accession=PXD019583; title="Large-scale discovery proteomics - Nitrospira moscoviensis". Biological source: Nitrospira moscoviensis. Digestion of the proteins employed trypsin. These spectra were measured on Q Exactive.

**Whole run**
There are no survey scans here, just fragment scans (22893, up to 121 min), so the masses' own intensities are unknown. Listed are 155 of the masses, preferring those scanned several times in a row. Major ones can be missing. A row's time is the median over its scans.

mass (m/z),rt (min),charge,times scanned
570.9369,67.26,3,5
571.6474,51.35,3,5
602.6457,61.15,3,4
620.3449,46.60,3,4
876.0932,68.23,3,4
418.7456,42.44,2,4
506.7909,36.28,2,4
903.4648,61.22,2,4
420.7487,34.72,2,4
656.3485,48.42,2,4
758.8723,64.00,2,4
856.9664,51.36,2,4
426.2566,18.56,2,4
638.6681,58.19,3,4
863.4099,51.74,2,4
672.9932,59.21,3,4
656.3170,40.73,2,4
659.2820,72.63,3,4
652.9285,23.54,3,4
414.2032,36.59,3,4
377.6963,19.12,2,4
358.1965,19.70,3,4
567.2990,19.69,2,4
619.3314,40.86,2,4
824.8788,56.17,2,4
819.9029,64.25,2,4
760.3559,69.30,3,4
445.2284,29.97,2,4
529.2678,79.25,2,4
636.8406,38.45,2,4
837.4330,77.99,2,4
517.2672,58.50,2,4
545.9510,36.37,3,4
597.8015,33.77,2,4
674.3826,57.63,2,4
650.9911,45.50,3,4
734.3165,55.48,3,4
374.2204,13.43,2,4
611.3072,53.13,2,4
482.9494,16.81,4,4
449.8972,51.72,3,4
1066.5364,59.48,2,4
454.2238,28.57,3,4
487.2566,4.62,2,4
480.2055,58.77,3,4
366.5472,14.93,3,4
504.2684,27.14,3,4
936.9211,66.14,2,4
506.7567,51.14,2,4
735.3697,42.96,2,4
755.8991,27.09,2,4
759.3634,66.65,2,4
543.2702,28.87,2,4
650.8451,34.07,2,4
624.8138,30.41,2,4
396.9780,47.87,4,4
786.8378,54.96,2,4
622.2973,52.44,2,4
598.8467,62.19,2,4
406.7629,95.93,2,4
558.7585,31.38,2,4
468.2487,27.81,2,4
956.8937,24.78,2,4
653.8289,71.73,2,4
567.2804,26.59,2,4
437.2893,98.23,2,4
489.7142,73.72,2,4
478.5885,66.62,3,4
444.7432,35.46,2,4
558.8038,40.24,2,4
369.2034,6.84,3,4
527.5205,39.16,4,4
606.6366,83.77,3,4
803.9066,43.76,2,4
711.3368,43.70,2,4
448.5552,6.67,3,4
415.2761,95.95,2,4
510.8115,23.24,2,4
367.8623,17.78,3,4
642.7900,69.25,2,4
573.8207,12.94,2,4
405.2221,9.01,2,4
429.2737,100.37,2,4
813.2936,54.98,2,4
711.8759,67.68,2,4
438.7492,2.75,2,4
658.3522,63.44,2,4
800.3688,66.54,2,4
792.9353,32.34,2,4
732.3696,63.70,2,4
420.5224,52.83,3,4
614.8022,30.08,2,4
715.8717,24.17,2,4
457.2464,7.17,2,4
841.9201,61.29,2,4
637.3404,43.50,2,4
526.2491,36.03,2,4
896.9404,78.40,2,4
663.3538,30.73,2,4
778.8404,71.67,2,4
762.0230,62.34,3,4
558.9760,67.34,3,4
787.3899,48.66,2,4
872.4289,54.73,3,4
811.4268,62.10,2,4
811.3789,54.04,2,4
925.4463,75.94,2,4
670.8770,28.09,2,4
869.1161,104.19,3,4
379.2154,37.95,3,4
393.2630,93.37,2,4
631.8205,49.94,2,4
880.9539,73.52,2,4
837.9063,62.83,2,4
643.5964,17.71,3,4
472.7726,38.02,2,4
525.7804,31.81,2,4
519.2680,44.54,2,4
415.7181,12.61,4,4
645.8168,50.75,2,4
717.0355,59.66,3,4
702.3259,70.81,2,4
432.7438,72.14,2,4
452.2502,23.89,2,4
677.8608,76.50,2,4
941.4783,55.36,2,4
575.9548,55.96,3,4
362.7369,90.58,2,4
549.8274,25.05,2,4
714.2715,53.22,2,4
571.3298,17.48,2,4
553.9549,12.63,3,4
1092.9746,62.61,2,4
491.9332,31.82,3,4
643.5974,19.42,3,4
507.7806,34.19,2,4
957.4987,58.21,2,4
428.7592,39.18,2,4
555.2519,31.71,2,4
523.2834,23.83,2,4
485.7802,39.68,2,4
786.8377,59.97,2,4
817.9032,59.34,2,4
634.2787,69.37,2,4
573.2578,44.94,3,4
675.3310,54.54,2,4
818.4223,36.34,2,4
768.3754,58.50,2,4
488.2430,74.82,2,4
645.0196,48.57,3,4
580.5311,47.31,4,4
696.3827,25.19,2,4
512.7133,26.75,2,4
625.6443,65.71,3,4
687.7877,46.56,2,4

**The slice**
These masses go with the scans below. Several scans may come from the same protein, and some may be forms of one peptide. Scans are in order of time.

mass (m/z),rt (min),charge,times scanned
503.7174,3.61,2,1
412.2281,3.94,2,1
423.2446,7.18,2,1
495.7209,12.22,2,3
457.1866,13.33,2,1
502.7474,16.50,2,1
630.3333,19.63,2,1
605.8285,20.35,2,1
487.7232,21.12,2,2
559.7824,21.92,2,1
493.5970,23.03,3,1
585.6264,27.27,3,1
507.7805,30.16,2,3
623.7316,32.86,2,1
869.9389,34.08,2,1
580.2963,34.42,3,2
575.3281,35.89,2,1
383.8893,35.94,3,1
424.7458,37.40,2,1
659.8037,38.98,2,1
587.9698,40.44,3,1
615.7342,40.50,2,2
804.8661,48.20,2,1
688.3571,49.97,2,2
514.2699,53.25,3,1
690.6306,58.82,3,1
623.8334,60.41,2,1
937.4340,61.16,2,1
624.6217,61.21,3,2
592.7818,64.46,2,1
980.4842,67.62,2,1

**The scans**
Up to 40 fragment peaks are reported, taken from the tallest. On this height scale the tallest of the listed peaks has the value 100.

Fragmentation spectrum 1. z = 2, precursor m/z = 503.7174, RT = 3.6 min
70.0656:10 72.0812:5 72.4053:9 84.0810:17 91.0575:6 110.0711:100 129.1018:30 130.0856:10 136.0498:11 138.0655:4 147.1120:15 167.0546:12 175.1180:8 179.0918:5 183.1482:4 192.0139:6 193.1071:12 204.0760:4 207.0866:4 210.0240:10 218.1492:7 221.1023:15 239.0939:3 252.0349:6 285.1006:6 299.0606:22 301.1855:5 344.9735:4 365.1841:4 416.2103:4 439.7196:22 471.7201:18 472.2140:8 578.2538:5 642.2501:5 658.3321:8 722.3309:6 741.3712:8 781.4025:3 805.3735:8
Assigned peaks:
84.0810,immonium K-NH3
110.0711,immonium H
129.1018,y1-H2O
130.0856,y1-NH3
147.1120,y1
218.1492,y2
221.1023,b2-CH4SO
285.1006,b2
301.1855,y3-CH4SO
365.1841,y3
416.2103,y4-CH4SO
471.7201,precursor-CH4SO^2+
578.2538,b5-CH4SO
642.2501,b5
722.3309,y6
805.3735,y7-CH4SO
Leading candidate: HM(+15.99)LEDM(+15.99)AK (secure)

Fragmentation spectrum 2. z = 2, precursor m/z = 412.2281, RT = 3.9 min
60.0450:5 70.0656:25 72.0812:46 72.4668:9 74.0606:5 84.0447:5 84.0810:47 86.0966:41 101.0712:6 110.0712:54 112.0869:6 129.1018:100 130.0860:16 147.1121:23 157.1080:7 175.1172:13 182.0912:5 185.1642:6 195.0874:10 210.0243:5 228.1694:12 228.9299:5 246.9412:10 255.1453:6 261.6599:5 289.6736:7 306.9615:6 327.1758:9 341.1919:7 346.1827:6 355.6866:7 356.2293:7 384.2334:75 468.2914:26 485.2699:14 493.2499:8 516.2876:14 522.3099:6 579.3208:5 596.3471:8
Assigned peaks:
86.0966,immonium L/I
110.0712,immonium H
112.0869,immonium R-NH3
157.1080,y1-H2O
175.1172,y1
327.1758,y5^2+
355.6866,y6^2+
384.2334,y3-H2O
516.2876,y4
Leading candidate: IGHNLNR (secure)

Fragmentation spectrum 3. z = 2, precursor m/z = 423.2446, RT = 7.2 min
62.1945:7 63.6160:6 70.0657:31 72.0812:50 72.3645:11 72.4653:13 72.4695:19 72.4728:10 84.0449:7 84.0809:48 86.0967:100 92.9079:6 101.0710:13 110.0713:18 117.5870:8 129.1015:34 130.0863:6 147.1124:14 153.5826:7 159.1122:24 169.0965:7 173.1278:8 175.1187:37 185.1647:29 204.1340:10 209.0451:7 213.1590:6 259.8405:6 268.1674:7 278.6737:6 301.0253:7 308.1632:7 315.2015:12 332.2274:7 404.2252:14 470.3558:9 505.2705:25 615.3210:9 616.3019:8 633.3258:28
Assigned peaks:
72.0812,immonium V
84.0449,immonium Q-NH3
86.0967,immonium L/I
101.0710,immonium Q
175.1187,y1
185.1647,a2
213.1590,b2
308.1632,y6-H2O^2+
404.2252,y4
505.2705,y5
615.3210,y6-H2O
616.3019,y6-NH3
633.3258,y6
Leading candidate: VLQTSAAR (secure)

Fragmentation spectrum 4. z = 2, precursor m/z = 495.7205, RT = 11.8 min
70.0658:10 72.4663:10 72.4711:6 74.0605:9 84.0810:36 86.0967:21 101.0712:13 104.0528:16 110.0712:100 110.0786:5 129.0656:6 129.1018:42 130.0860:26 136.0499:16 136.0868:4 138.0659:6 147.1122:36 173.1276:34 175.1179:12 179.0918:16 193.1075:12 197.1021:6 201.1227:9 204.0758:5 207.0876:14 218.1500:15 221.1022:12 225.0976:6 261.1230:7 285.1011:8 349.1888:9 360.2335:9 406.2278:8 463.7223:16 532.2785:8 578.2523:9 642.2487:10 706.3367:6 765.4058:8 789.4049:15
Compared with scan 1, the neutral mass is about 15.99 Da lighter. Recurring here: scan 1's b2, b5, y1 and y2. Shifted by that mass: that scan's y3 to 349.1888, y6 to 706.3367.
Assigned peaks:
84.0810,immonium K-NH3
86.0967,immonium L/I
104.0528,immonium M
110.0712,immonium H
129.1018,y1-H2O
130.0860,y1-NH3
147.1122,y1
201.1227,y2-NH3
218.1500,y2
221.1022,b2-CH4SO
285.1011,b2
349.1888,y3
463.7223,precursor-CH4SO^2+
578.2523,b5-CH4SO
642.2487,b5
706.3367,y6
Leading candidate: HM(+15.99)LEDMAK (secure)

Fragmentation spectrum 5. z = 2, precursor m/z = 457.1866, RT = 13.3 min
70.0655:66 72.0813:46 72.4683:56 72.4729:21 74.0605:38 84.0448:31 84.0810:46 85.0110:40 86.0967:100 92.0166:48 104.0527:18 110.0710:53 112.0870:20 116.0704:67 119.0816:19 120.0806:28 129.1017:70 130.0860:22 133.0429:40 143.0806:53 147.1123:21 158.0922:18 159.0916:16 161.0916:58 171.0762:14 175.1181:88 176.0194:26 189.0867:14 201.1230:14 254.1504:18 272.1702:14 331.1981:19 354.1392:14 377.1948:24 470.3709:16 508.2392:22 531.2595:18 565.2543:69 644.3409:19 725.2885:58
Assigned peaks:
74.0605,immonium T
104.0527,immonium M
112.0870,immonium R-NH3
133.0429,immonium C(cam)
158.0922,y1-NH3
161.0916,a2
171.0762,b2-H2O
175.1181,y1
189.0867,b2
377.1948,y3
508.2392,y4
565.2543,y5
725.2885,y6
Leading candidate: STC(+57.02)GMAMR (secure)

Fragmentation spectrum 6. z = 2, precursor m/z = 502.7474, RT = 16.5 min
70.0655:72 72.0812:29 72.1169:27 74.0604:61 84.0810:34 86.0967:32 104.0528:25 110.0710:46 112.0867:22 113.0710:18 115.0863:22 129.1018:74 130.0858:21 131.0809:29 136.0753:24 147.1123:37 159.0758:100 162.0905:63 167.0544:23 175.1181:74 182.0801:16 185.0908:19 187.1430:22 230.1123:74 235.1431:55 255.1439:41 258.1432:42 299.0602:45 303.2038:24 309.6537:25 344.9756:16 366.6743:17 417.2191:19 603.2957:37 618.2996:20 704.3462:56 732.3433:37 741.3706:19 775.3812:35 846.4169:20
Assigned peaks:
74.0604,a1
112.0867,immonium R-NH3
131.0809,a2
159.0758,b2
175.1181,y1
230.1123,b3
417.2191,y3
603.2957,y4
704.3462,y5
775.3812,y6
846.4169,y7
Leading candidate: TGAATWNQR (secure)

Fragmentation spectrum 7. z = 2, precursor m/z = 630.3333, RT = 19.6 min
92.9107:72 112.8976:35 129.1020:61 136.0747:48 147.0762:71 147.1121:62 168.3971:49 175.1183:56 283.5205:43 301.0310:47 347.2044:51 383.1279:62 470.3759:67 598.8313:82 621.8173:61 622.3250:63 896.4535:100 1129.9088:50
Assigned peaks: -
Leading candidate: unidentified

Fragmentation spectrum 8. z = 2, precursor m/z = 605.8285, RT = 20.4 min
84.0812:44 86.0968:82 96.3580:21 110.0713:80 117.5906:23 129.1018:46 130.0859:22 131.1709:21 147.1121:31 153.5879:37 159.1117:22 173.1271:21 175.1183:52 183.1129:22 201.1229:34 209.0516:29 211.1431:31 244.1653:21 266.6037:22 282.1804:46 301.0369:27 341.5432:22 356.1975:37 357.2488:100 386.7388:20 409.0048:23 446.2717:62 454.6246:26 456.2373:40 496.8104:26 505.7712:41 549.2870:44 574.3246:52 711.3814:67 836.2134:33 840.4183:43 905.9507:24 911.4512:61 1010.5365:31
Assigned peaks:
86.0968,immonium L/I
110.0713,immonium H
173.1271,a2
175.1183,y1
183.1129,b2-H2O
201.1229,b2
282.1804,b3-H2O
356.1975,y6^2+
446.2717,y4
456.2373,y8^2+
505.7712,y9^2+
549.2870,y10^2+
574.3246,y5
711.3814,y6
1010.5365,y9
Leading candidate: LSVAEHQSAIR (secure)

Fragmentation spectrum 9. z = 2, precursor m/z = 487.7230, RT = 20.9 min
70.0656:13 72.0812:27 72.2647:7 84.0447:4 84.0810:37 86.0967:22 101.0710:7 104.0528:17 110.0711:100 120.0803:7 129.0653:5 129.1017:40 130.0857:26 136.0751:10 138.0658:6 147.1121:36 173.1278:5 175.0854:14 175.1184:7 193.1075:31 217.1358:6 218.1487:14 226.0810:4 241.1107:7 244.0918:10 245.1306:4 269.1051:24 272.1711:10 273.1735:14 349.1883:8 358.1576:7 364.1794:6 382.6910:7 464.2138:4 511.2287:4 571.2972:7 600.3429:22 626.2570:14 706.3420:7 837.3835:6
Against scan 4, this peptide measures about 16.00 Da lighter. Shared peaks include scan 4's y1, y2, y3 and y6. Moved by the same mass: that scan's b2 to 269.1051, b5 to 626.2570.
Assigned peaks:
84.0447,immonium E-H2O
84.0810,immonium K-NH3
86.0967,immonium L/I
104.0528,immonium M
110.0711,immonium H
129.1017,y1-H2O
130.0857,y1-NH3
147.1121,y1
217.1358,int(ML-CO)
218.1487,y2
241.1107,a2
245.1306,int(ML)
269.1051,b2
349.1883,y3
358.1576,int(LED)
364.1794,b3-H2O
464.2138,y4
511.2287,b4
626.2570,b5
706.3420,y6
837.3835,y7
Leading candidate: HMLEDMAK (secure)

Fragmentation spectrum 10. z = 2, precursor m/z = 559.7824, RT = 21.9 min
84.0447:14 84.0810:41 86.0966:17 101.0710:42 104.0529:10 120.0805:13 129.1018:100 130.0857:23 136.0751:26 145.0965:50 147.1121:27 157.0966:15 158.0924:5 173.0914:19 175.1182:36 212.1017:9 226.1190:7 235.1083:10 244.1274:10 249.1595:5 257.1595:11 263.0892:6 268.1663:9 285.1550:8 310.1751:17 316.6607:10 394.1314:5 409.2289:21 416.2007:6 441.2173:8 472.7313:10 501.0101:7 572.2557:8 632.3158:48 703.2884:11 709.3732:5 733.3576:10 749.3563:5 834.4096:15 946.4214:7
Assigned peaks:
84.0447,immonium Q-NH3
86.0966,immonium L/I
101.0710,immonium Q
129.1018,a2
157.0966,b2
158.0924,y1-NH3
175.1182,y1
257.1595,a3
285.1550,b3
316.6607,y5^2+
472.7313,y8-H2O^2+
632.3158,y5
733.3576,y6
834.4096,y7
Leading candidate: GVQTTPLC(+57.02)SR (secure)

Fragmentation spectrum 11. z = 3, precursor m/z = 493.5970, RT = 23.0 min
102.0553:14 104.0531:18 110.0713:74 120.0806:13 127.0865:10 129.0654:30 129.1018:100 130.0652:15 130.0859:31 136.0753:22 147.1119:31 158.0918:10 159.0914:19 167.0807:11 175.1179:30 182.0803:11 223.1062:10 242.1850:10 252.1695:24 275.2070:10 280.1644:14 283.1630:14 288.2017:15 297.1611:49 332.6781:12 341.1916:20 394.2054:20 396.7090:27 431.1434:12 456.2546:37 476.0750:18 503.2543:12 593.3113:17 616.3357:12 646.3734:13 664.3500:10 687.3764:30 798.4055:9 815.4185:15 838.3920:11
Assigned peaks:
102.0553,immonium E
110.0713,immonium H
127.0865,b2-NH3^2+
158.0918,y1-NH3
175.1179,y1
297.1611,b5^2+
332.6781,b6^2+
396.7090,b7^2+
456.2546,b4
503.2543,y4
593.3113,b5
616.3357,y5
664.3500,b6
687.3764,y6
798.4055,y7-NH3
Leading candidate: RLGEHAQALEQAR (secure)

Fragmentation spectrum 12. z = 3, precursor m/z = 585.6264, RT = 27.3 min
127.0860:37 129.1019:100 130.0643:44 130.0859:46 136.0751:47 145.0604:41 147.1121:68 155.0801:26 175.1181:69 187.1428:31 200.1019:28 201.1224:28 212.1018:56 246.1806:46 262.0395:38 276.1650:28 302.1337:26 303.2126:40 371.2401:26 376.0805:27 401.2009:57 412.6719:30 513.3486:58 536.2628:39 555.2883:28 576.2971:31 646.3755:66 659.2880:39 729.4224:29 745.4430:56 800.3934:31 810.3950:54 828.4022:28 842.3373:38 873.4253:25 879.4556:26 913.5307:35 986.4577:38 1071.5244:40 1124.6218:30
Assigned peaks:
129.1019,y1-H2O
130.0859,y1-NH3
145.0604,b2
147.1121,y1
246.1806,y2
302.1337,int(TEA)
401.2009,int(AVTE)
412.6719,b8-H2O^2+
646.3755,y6
745.4430,y7
842.3373,b8
913.5307,y9
1124.6218,y11
Leading candidate: SGTTM(+15.99)HPNPAVTEAVVK (probable)

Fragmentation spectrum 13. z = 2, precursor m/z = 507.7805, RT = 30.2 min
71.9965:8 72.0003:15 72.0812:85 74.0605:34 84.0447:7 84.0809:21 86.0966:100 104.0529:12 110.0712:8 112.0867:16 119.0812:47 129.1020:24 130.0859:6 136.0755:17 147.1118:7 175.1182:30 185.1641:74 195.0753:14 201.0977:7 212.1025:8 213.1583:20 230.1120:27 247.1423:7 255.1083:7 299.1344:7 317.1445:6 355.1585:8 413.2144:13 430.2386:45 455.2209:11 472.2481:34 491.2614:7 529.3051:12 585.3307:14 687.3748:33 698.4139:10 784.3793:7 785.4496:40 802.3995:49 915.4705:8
Assigned peaks:
72.0812,immonium V
74.0605,immonium T
86.0966,immonium L/I
112.0867,immonium R-NH3
175.1182,y1
185.1641,a2
213.1583,b2
413.2144,y4-NH3
430.2386,y4
529.3051,y5
687.3748,y7
802.3995,y8
Leading candidate: VLDGTVPTGR (probable)
Another precursor seems to contribute: TQSLLPAER/2 at m/z 507.78, with b2 230.1120, b3 317.1445, y4 472.2481, y5 585.3307, y6 698.4139, y7 785.4496

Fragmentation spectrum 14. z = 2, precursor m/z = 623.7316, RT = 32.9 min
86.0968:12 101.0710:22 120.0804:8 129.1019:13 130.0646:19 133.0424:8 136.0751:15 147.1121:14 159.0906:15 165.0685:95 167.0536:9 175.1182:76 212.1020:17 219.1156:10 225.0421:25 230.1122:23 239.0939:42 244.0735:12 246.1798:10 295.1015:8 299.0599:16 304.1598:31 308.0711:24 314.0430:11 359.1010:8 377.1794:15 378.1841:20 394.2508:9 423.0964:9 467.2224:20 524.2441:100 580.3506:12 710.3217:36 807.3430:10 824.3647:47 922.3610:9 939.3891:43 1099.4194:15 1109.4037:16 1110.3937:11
Assigned peaks:
133.0424,immonium C(cam)
136.0751,immonium Y
159.0906,immonium W
175.1182,y1
244.0735,b2-CH4SO
304.1598,y2
308.0711,b2
359.1010,b3-CH4SO
423.0964,b3
467.2224,y3
524.2441,y4
710.3217,y5
807.3430,y6-NH3
824.3647,y6
922.3610,y7-NH3
939.3891,y7
1099.4194,y8
Leading candidate: M(+15.99)C(+57.02)DNWGYER (secure)

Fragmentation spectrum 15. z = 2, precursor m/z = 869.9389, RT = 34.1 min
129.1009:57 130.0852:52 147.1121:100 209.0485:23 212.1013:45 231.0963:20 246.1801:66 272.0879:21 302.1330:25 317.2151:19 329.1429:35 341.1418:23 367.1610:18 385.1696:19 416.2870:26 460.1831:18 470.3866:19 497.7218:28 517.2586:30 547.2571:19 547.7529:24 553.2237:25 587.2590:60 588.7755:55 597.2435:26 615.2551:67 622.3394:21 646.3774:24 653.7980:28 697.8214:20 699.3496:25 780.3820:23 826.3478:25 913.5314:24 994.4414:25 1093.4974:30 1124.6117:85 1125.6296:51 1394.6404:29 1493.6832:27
Relative to scan 12, the neutral mass is about 15.99 Da lighter. Recurring here: scan 12's y1, y2, y6, y9 and y11. Shifted by that mass: that scan's b8 to 826.3478.
Assigned peaks:
129.1009,y1-H2O
130.0852,y1-NH3
147.1121,y1
212.1013,int(PN)
231.0963,int(TE)
246.1801,y2
302.1330,int(TEA)
329.1429,b4-H2O
416.2870,y4
460.1831,b5-H2O
497.7218,b10^2+
547.2571,b11^2+
587.2590,a6
588.7755,b12-H2O^2+
597.2435,b6-H2O
615.2551,b6
622.3394,y12-H2O^2+
646.3774,y6
653.7980,b13-NH3^2+
697.8214,b14^2+
826.3478,b8
913.5314,y9
994.4414,b10
1093.4974,b11
1124.6117,y11
1394.6404,b14
1493.6832,b15
Leading candidate: SGTTMHPNPAVTEAVVK (secure)

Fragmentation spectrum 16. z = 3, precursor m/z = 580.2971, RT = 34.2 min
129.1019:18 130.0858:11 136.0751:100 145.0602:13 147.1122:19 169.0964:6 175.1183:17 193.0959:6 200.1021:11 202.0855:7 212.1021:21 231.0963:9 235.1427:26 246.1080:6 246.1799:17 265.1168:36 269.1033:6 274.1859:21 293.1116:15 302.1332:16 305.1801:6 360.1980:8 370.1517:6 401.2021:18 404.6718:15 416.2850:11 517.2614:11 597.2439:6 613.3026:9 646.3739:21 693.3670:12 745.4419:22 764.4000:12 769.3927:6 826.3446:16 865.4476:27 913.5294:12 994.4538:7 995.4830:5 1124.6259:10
Same neutral mass as scan 15, in a different charge state and at about the same time. Recurring here: that scan's b8, y1, y2, y4, y6, y9 and y11.
Assigned peaks:
129.1019,y1-H2O
130.0858,y1-NH3
145.0602,b2
147.1122,y1
246.1080,b3
246.1799,y2
302.1332,int(TEA)
370.1517,int(TMH)
401.2021,int(AVTE)
404.6718,b8-H2O^2+
416.2850,y4
597.2439,b6-H2O
646.3739,y6
745.4419,y7
826.3446,b8
913.5294,y9
1124.6259,y11
Leading candidate: SGTTMHPNPAVTEAVVK (secure)

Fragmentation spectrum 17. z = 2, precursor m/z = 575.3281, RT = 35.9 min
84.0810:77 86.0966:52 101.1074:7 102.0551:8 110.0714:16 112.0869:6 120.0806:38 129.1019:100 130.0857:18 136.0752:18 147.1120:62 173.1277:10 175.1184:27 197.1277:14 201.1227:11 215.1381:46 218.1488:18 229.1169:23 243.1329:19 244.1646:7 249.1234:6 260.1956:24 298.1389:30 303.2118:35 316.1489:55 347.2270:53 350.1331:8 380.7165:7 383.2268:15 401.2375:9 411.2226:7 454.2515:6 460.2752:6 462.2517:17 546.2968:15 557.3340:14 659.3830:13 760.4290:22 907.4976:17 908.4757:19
Assigned peaks:
84.0810,immonium K-NH3
86.0966,immonium L/I
101.1074,a1
102.0551,immonium E
129.1019,y1-H2O
130.0857,y1-NH3
136.0752,immonium Y
147.1120,y1
201.1227,y2-NH3
218.1488,y2
350.1331,int(GYE)
460.2752,y4
908.4757,y8
Leading candidate: KLGYEVLEAK (probable)
Another precursor seems to contribute: ELFTLQDKR/2 at m/z 575.31, with y1 175.1184, b2 243.1329, y2 303.2118, y4 546.2968, y5 659.3830, y6 760.4290, y7 907.4976

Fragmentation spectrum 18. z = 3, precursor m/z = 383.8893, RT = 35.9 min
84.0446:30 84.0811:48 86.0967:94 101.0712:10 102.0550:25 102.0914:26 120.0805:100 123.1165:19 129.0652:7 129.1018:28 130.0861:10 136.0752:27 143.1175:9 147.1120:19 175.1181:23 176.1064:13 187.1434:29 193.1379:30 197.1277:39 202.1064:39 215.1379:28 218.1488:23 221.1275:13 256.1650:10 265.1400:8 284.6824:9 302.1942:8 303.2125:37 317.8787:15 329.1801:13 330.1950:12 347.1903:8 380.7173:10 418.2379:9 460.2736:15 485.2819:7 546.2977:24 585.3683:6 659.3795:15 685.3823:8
Same neutral mass as scan 17, at another charge and at about the same time. Shared peaks include that scan's y1, y2 and y4.
Assigned peaks:
84.0446,immonium E-H2O
84.0811,immonium K-NH3
86.0967,immonium L/I
102.0550,immonium E
129.1018,y1-H2O
130.0861,y1-NH3
136.0752,immonium Y
147.1120,y1
218.1488,y2
329.1801,y3-H2O
347.1903,y3
460.2736,y4
Leading candidate: KLGYEVLEAK (probable)

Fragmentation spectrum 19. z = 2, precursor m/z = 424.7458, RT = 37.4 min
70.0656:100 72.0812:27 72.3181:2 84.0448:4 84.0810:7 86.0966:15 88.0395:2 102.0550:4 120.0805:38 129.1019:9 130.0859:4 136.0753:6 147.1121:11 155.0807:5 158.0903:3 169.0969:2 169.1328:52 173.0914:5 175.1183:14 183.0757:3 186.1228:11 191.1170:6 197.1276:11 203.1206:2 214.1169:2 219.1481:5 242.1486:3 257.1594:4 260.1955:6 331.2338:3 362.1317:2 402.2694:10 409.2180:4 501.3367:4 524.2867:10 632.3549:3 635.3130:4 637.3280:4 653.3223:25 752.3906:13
Assigned peaks:
72.0812,immonium V
84.0448,immonium E-H2O
84.0810,immonium K-NH3
86.0966,immonium L/I
102.0550,a1
120.0805,immonium F
129.1019,y1-H2O
130.0859,y1-NH3
147.1121,y1
173.0914,a2
183.0757,b2-H2O
242.1486,int(VAA)
260.1955,y2
331.2338,y3
402.2694,y4
501.3367,y5
Leading candidate: EAFVAALK (secure)

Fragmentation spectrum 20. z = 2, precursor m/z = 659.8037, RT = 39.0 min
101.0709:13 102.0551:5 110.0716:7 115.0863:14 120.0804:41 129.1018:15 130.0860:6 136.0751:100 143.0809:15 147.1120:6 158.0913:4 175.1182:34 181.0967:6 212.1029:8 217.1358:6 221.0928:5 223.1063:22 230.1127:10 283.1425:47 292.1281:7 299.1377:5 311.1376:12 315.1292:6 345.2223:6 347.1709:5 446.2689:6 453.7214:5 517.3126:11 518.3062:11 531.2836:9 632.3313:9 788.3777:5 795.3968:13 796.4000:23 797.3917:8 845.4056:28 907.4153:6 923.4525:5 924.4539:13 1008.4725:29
Assigned peaks:
101.0709,immonium Q
102.0551,immonium E
120.0804,immonium F
136.0751,immonium Y
158.0913,y1-NH3
175.1182,y1
221.0928,int(YG)
283.1425,a2
311.1376,b2
315.1292,int(GEQ)
345.2223,y3
531.2836,y5
788.3777,y7
845.4056,y8
1008.4725,y9
Leading candidate: FYYGEQGEAVR (secure)
Another precursor seems to contribute: AASYQYDASLAR/2 at m/z 658.31, with b2 143.0809, b3 230.1127, y4 446.2689, y6 632.3313, y7 795.3968, y8 923.4525

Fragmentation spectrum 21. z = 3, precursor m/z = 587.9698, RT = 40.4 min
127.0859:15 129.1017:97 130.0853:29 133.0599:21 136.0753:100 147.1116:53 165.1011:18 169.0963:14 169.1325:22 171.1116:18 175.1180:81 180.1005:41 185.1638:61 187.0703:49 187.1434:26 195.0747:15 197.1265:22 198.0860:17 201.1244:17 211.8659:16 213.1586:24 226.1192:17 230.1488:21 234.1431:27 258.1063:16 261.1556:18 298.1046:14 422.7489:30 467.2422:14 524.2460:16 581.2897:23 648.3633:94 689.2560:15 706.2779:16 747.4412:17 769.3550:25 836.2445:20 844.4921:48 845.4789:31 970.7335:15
Assigned peaks:
129.1017,y1-H2O
130.0853,y1-NH3
147.1116,y1
185.1638,a2
213.1586,b2
422.7489,y9^2+
648.3633,y7
747.4412,y8
844.4921,y9
Leading candidate: VLQEGEFDPVGGSATKK (probable)

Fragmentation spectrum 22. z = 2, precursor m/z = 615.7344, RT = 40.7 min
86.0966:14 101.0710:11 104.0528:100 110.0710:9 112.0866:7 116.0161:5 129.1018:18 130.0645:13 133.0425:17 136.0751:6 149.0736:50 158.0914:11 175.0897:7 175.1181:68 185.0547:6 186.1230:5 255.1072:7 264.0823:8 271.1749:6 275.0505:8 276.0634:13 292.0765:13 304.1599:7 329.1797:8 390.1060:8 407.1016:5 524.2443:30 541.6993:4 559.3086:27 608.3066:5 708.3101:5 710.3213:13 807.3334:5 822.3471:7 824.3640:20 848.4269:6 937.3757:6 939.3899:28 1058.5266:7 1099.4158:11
Relative to scan 14, this peptide measures about 15.99 Da lighter. Recurring here: scan 14's y1, y2, y4, y5, y6, y7 and y8. Moved by the same mass: scan 14's b2 to 292.0765, b3 to 407.1016.
Assigned peaks:
104.0528,immonium M
112.0866,immonium R-NH3
133.0425,immonium C(cam)
136.0751,immonium Y
158.0914,y1-NH3
175.1181,y1
264.0823,a2
276.0634,int(C(+57.02)D)
292.0765,b2
304.1599,y2
390.1060,int(C(+57.02)DN)
407.1016,b3
524.2443,y4
541.6993,y8-NH3^2+
710.3213,y5
807.3334,y6-NH3
824.3640,y6
939.3899,y7
1099.4158,y8
Leading candidate: MC(+57.02)DNWGYER (secure)

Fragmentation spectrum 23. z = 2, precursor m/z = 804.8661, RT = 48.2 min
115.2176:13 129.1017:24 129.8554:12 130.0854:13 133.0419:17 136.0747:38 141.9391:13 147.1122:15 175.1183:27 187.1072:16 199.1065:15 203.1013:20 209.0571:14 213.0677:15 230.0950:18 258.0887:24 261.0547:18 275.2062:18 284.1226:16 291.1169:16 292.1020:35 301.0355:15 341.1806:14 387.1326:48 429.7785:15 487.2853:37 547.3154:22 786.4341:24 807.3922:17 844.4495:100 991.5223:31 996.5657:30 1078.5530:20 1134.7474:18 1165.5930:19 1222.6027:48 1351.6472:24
Assigned peaks:
133.0419,a1
175.1183,y1
230.0950,a2
258.0887,b2
284.1226,int(PEG)
387.1326,b3
547.3154,y5
844.4495,y8
991.5223,y9
1078.5530,y10
1165.5930,y11
1222.6027,y12
1351.6472,y13
Leading candidate: C(+57.02)PEGSSFPAEATLSR (secure)

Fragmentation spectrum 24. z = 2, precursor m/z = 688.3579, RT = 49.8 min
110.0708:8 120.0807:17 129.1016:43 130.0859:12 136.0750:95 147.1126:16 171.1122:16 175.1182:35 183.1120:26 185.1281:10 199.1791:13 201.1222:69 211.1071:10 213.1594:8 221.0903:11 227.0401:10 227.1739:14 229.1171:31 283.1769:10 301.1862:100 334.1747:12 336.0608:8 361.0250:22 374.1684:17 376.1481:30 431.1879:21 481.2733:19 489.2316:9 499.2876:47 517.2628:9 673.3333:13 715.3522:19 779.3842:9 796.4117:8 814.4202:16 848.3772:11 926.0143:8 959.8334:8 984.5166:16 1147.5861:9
Assigned peaks:
129.1016,y1-H2O
130.0859,y1-NH3
136.0750,immonium Y
147.1126,y1
171.1122,int(GL)
201.1222,a2
211.1071,b2-H2O
213.1594,int(LV)
221.0903,int(YG)
229.1171,b2
301.1862,y3
334.1747,int(YGL)
374.1684,b3-H2O
431.1879,b4-H2O
481.2733,y5-H2O
499.2876,y5
715.3522,y7
796.4117,y8-H2O
814.4202,y8
984.5166,y10
1147.5861,y11
Leading candidate: EVYGLVTDPTPGK (secure)

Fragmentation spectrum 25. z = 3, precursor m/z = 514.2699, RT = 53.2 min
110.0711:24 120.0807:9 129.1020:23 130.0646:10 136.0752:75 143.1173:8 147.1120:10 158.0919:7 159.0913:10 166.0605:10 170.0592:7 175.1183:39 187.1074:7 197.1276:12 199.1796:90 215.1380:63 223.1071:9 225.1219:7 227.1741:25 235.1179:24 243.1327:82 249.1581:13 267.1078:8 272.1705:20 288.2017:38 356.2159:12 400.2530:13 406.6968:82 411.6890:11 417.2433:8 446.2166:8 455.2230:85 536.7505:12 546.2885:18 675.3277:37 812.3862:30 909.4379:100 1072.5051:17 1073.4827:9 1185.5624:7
Assigned peaks:
110.0711,immonium H
136.0752,immonium Y
158.0919,y1-NH3
175.1183,y1
199.1796,a2
215.1380,int(LE-CO)
225.1219,int(LE-H2O)
227.1741,b2
235.1179,int(PH)
243.1327,int(LE)
267.1078,int(HE)
288.2017,y2
356.2159,b3
406.6968,y6^2+
417.2433,y3
446.2166,y7-H2O^2+
455.2230,y7^2+
536.7505,y8^2+
546.2885,y4
675.3277,y5
812.3862,y6
909.4379,y7
1072.5051,y8
Leading candidate: ILEIYPHEEELR (secure)

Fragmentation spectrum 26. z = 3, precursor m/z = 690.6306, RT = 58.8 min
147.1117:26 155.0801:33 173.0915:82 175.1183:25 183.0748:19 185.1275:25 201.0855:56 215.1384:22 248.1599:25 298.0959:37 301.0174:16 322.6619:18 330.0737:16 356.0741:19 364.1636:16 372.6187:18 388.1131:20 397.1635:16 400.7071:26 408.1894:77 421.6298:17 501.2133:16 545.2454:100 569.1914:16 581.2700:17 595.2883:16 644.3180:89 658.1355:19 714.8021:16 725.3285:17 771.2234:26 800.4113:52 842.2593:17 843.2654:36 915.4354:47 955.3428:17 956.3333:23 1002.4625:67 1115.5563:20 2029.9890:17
Assigned peaks:
147.1117,y1
173.0915,a2
183.0748,b2-H2O
185.1275,int(LA)
201.0855,b2
248.1599,y2
298.0959,int(HC(+57.02))
322.6619,y5^2+
397.1635,int(VHC(+57.02))
400.7071,y7^2+
408.1894,y3
545.2454,y4
644.3180,y5
658.1355,b5
771.2234,b6
800.4113,y7
842.2593,b7
915.4354,y8
955.3428,b8
1002.4625,y9
1115.5563,y10
Leading candidate: AEQEM(+15.99)LALLSDGVVHC(+57.02)TK, carrying an iron(III) ion in place of three protons (+52.911 Da) at an undetermined site (probable)

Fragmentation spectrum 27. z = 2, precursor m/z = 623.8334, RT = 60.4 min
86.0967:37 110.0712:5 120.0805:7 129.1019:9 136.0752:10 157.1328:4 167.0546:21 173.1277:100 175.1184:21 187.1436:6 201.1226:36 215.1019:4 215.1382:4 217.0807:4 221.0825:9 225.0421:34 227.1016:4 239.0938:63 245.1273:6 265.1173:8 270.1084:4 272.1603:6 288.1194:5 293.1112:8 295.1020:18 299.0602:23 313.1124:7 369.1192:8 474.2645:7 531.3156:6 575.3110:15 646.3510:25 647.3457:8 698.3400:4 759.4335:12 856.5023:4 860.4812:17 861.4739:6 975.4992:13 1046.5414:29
Assigned peaks:
86.0967,immonium L/I
173.1277,a2
175.1184,y1
187.1436,int(TL-CO)
201.1226,b2
215.1382,int(TL)
217.0807,int(DT)
270.1084,int(ADT-H2O)
272.1603,b3
288.1194,int(ADT)
474.2645,y4
575.3110,y5
646.3510,y6
759.4335,y7
860.4812,y8
975.4992,y9
1046.5414,y10
Leading candidate: SIADTLATGIER (secure)

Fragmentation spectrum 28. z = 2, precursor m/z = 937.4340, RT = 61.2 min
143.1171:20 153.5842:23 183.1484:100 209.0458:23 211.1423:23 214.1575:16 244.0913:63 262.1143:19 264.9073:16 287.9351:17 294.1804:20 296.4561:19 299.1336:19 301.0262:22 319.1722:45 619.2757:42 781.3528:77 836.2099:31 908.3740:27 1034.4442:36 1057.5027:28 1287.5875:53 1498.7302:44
Assigned peaks:
244.0913,b3
781.3528,y7
1057.5027,y9
1287.5875,y11
Leading candidate: ADGMPITEYLPEGHEGR isolated at M+2 (probable)

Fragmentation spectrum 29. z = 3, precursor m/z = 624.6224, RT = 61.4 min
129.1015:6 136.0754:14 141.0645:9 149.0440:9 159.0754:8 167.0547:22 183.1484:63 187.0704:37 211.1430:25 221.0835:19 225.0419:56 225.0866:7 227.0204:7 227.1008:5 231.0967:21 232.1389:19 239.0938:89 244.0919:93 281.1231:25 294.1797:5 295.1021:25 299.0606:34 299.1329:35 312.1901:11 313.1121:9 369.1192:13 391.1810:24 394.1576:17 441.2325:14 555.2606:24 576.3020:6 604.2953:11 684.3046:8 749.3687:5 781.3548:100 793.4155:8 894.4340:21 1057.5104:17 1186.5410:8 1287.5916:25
Assigned peaks:
136.0754,immonium Y
159.0754,a2
183.1484,int(PI-CO)
187.0704,b2
211.1430,int(PI)
227.1008,int(PE)
231.0967,int(TE)
232.1389,y2
244.0919,b3
294.1797,int(PIT-H2O)
312.1901,int(PIT)
391.1810,y7^2+
394.1576,int(TEY)
441.2325,int(PITE)
555.2606,y5
604.2953,int(PITEY)
684.3046,y6
749.3687,y13^2+
781.3548,y7
894.4340,y8
1057.5104,y9
1186.5410,y10
1287.5916,y11
Leading candidate: ADGMPITEYLPEGHEGR (secure)

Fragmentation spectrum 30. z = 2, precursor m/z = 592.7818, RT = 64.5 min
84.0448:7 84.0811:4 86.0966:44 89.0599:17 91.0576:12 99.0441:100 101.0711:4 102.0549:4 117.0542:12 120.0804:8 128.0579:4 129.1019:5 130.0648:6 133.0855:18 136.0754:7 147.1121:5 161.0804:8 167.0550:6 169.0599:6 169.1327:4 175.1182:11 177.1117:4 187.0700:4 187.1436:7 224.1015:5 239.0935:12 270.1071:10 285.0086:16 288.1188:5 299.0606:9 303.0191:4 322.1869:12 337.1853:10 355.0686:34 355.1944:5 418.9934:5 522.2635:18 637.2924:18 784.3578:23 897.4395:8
Assigned peaks:
84.0448,immonium E-H2O
86.0966,immonium L/I
102.0549,a1
120.0804,immonium F
169.0599,b2-H2O
175.1182,y1
187.0700,b2
270.1071,b3-H2O
288.1188,b3
322.1869,y2
522.2635,y4
637.2924,y5
784.3578,y6
897.4395,y7
Leading candidate: EGTLFDAEFR (secure)

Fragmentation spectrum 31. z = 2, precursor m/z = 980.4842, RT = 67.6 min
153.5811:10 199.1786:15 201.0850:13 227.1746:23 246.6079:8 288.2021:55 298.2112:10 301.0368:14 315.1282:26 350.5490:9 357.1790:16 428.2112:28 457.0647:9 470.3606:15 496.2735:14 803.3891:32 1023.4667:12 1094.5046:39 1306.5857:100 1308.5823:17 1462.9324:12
Assigned peaks:
199.1786,a2
201.0850,int(AE)
227.1746,b2
288.2021,y2
298.2112,b3
315.1282,int(AEN)
428.2112,int(IAEN)
803.3891,y7
1023.4667,y9
1094.5046,y10
1306.5857,y12
Leading candidate: LIAENLPDAGYPESSDLR (probable)

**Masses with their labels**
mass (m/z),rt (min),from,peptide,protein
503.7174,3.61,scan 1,HM(+15.99)LEDM(+15.99)AK,bfrB
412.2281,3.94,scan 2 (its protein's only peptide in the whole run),IGHNLNR,histidine kinase (A0A0K2GEB0) (rests on one peptide)
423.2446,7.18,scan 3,VLQTSAAR,histidine kinase (A0A0K2GFN3)
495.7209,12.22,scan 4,HM(+15.99)LEDMAK,bfrB
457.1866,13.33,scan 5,STC(+57.02)GMAMR,histidine kinase (A0A0K2GFN3)
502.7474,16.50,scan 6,TGAATWNQR,histidine kinase (A0A0K2GFN3)
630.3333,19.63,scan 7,unknown,-
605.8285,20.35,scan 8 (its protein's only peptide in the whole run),LSVAEHQSAIR,Uncharacterized protein (A0A0K2G9X2) (rests on one peptide)
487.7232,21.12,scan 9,HMLEDMAK,bfrB
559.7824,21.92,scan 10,GVQTTPLC(+57.02)SR,histidine kinase (A0A0K2GFN3)
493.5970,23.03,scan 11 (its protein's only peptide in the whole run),RLGEHAQALEQAR,YkgJ family cysteine cluster protein (A0A0K2GJI4) (rests on one peptide)
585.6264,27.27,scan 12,SGTTM(+15.99)HPNPAVTEAVVK,ferredoxin:thioredoxin reductase (A0A0K2GHM2)
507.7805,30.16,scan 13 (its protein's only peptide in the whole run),VLDGTVPTGR,mag (rests on one peptide)
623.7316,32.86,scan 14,M(+15.99)C(+57.02)DNWGYER,bfrB
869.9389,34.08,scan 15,SGTTMHPNPAVTEAVVK,ferredoxin:thioredoxin reductase (A0A0K2GHM2)
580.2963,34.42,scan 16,SGTTMHPNPAVTEAVVK,ferredoxin:thioredoxin reductase (A0A0K2GHM2)
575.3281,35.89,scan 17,KLGYEVLEAK,histidine kinase (A0A0K2G6M1)
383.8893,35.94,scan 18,KLGYEVLEAK,histidine kinase (A0A0K2G6M1)
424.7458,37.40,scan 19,EAFVAALK,histidine kinase (A0A0K2G6M1)
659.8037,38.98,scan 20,FYYGEQGEAVR,histidine kinase (A0A0K2GFN3)
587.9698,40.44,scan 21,VLQEGEFDPVGGSATKK,"DNA-binding protein Fis / transcriptional regulator, Fis family (A0A0K2G7P6)"
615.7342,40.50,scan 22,MC(+57.02)DNWGYER,bfrB
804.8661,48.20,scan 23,C(+57.02)PEGSSFPAEATLSR,"DNA-binding protein Fis / transcriptional regulator, Fis family (A0A0K2G7P6)"
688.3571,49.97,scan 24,EVYGLVTDPTPGK,ferredoxin:thioredoxin reductase (A0A0K2GHM2)
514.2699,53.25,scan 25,ILEIYPHEEELR,"DNA-binding protein Fis / transcriptional regulator, Fis family (A0A0K2G7P6)"
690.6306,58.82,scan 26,"AEQEM(+15.99)LALLSDGVVHC(+57.02)TK, carrying an iron(III) ion in place of three protons (+52.911 Da) at an undetermined site",bfrB
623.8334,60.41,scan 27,SIADTLATGIER,histidine kinase (A0A0K2GFN3)
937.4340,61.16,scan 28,ADGMPITEYLPEGHEGR isolated at M+2,ferredoxin:thioredoxin reductase (A0A0K2GHM2)
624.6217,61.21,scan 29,ADGMPITEYLPEGHEGR,ferredoxin:thioredoxin reductase (A0A0K2GHM2)
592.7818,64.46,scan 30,EGTLFDAEFR,histidine kinase (A0A0K2GFN3)
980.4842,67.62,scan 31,LIAENLPDAGYPESSDLR,histidine kinase (A0A0K2GFN3)

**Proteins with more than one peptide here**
- Scans 1, 4, 9, 14, 22 and 26: 3 peptides of Bacterioferritin (bfrB, A0A0K2G8K8). These scans cover residues 31-39, 93-110 and 118-125 of its 158 residues.
- Scans 3, 5, 6, 10, 20, 27, 30 and 31: 8 peptides of histidine kinase (NITMOv2_3271, A0A0K2GFN3). These scans cover residues 84-91, 362-379, 593-604, 698-705, 737-746, 866-875, 943-951 and 1019-1029 of its 1622 residues.
- Scans 12, 15, 16, 24, 28 and 29: 3 peptides of ferredoxin:thioredoxin reductase (NITMOv2_4069, A0A0K2GHM2). These scans cover residues 23-39 and 91-120 of its 137 residues.
- Scans 17, 18 and 19: 2 peptides of histidine kinase (NITMOv2_0153, A0A0K2G6M1). These scans cover residues 40-47 and 423-432 of its 544 residues.
- Scans 21, 23 and 25: 3 peptides of DNA-binding protein Fis / transcriptional regulator, Fis family (NITMOv2_0458, A0A0K2G7P6). These scans cover residues 105-116, 266-280 and 444-460 of its 647 residues.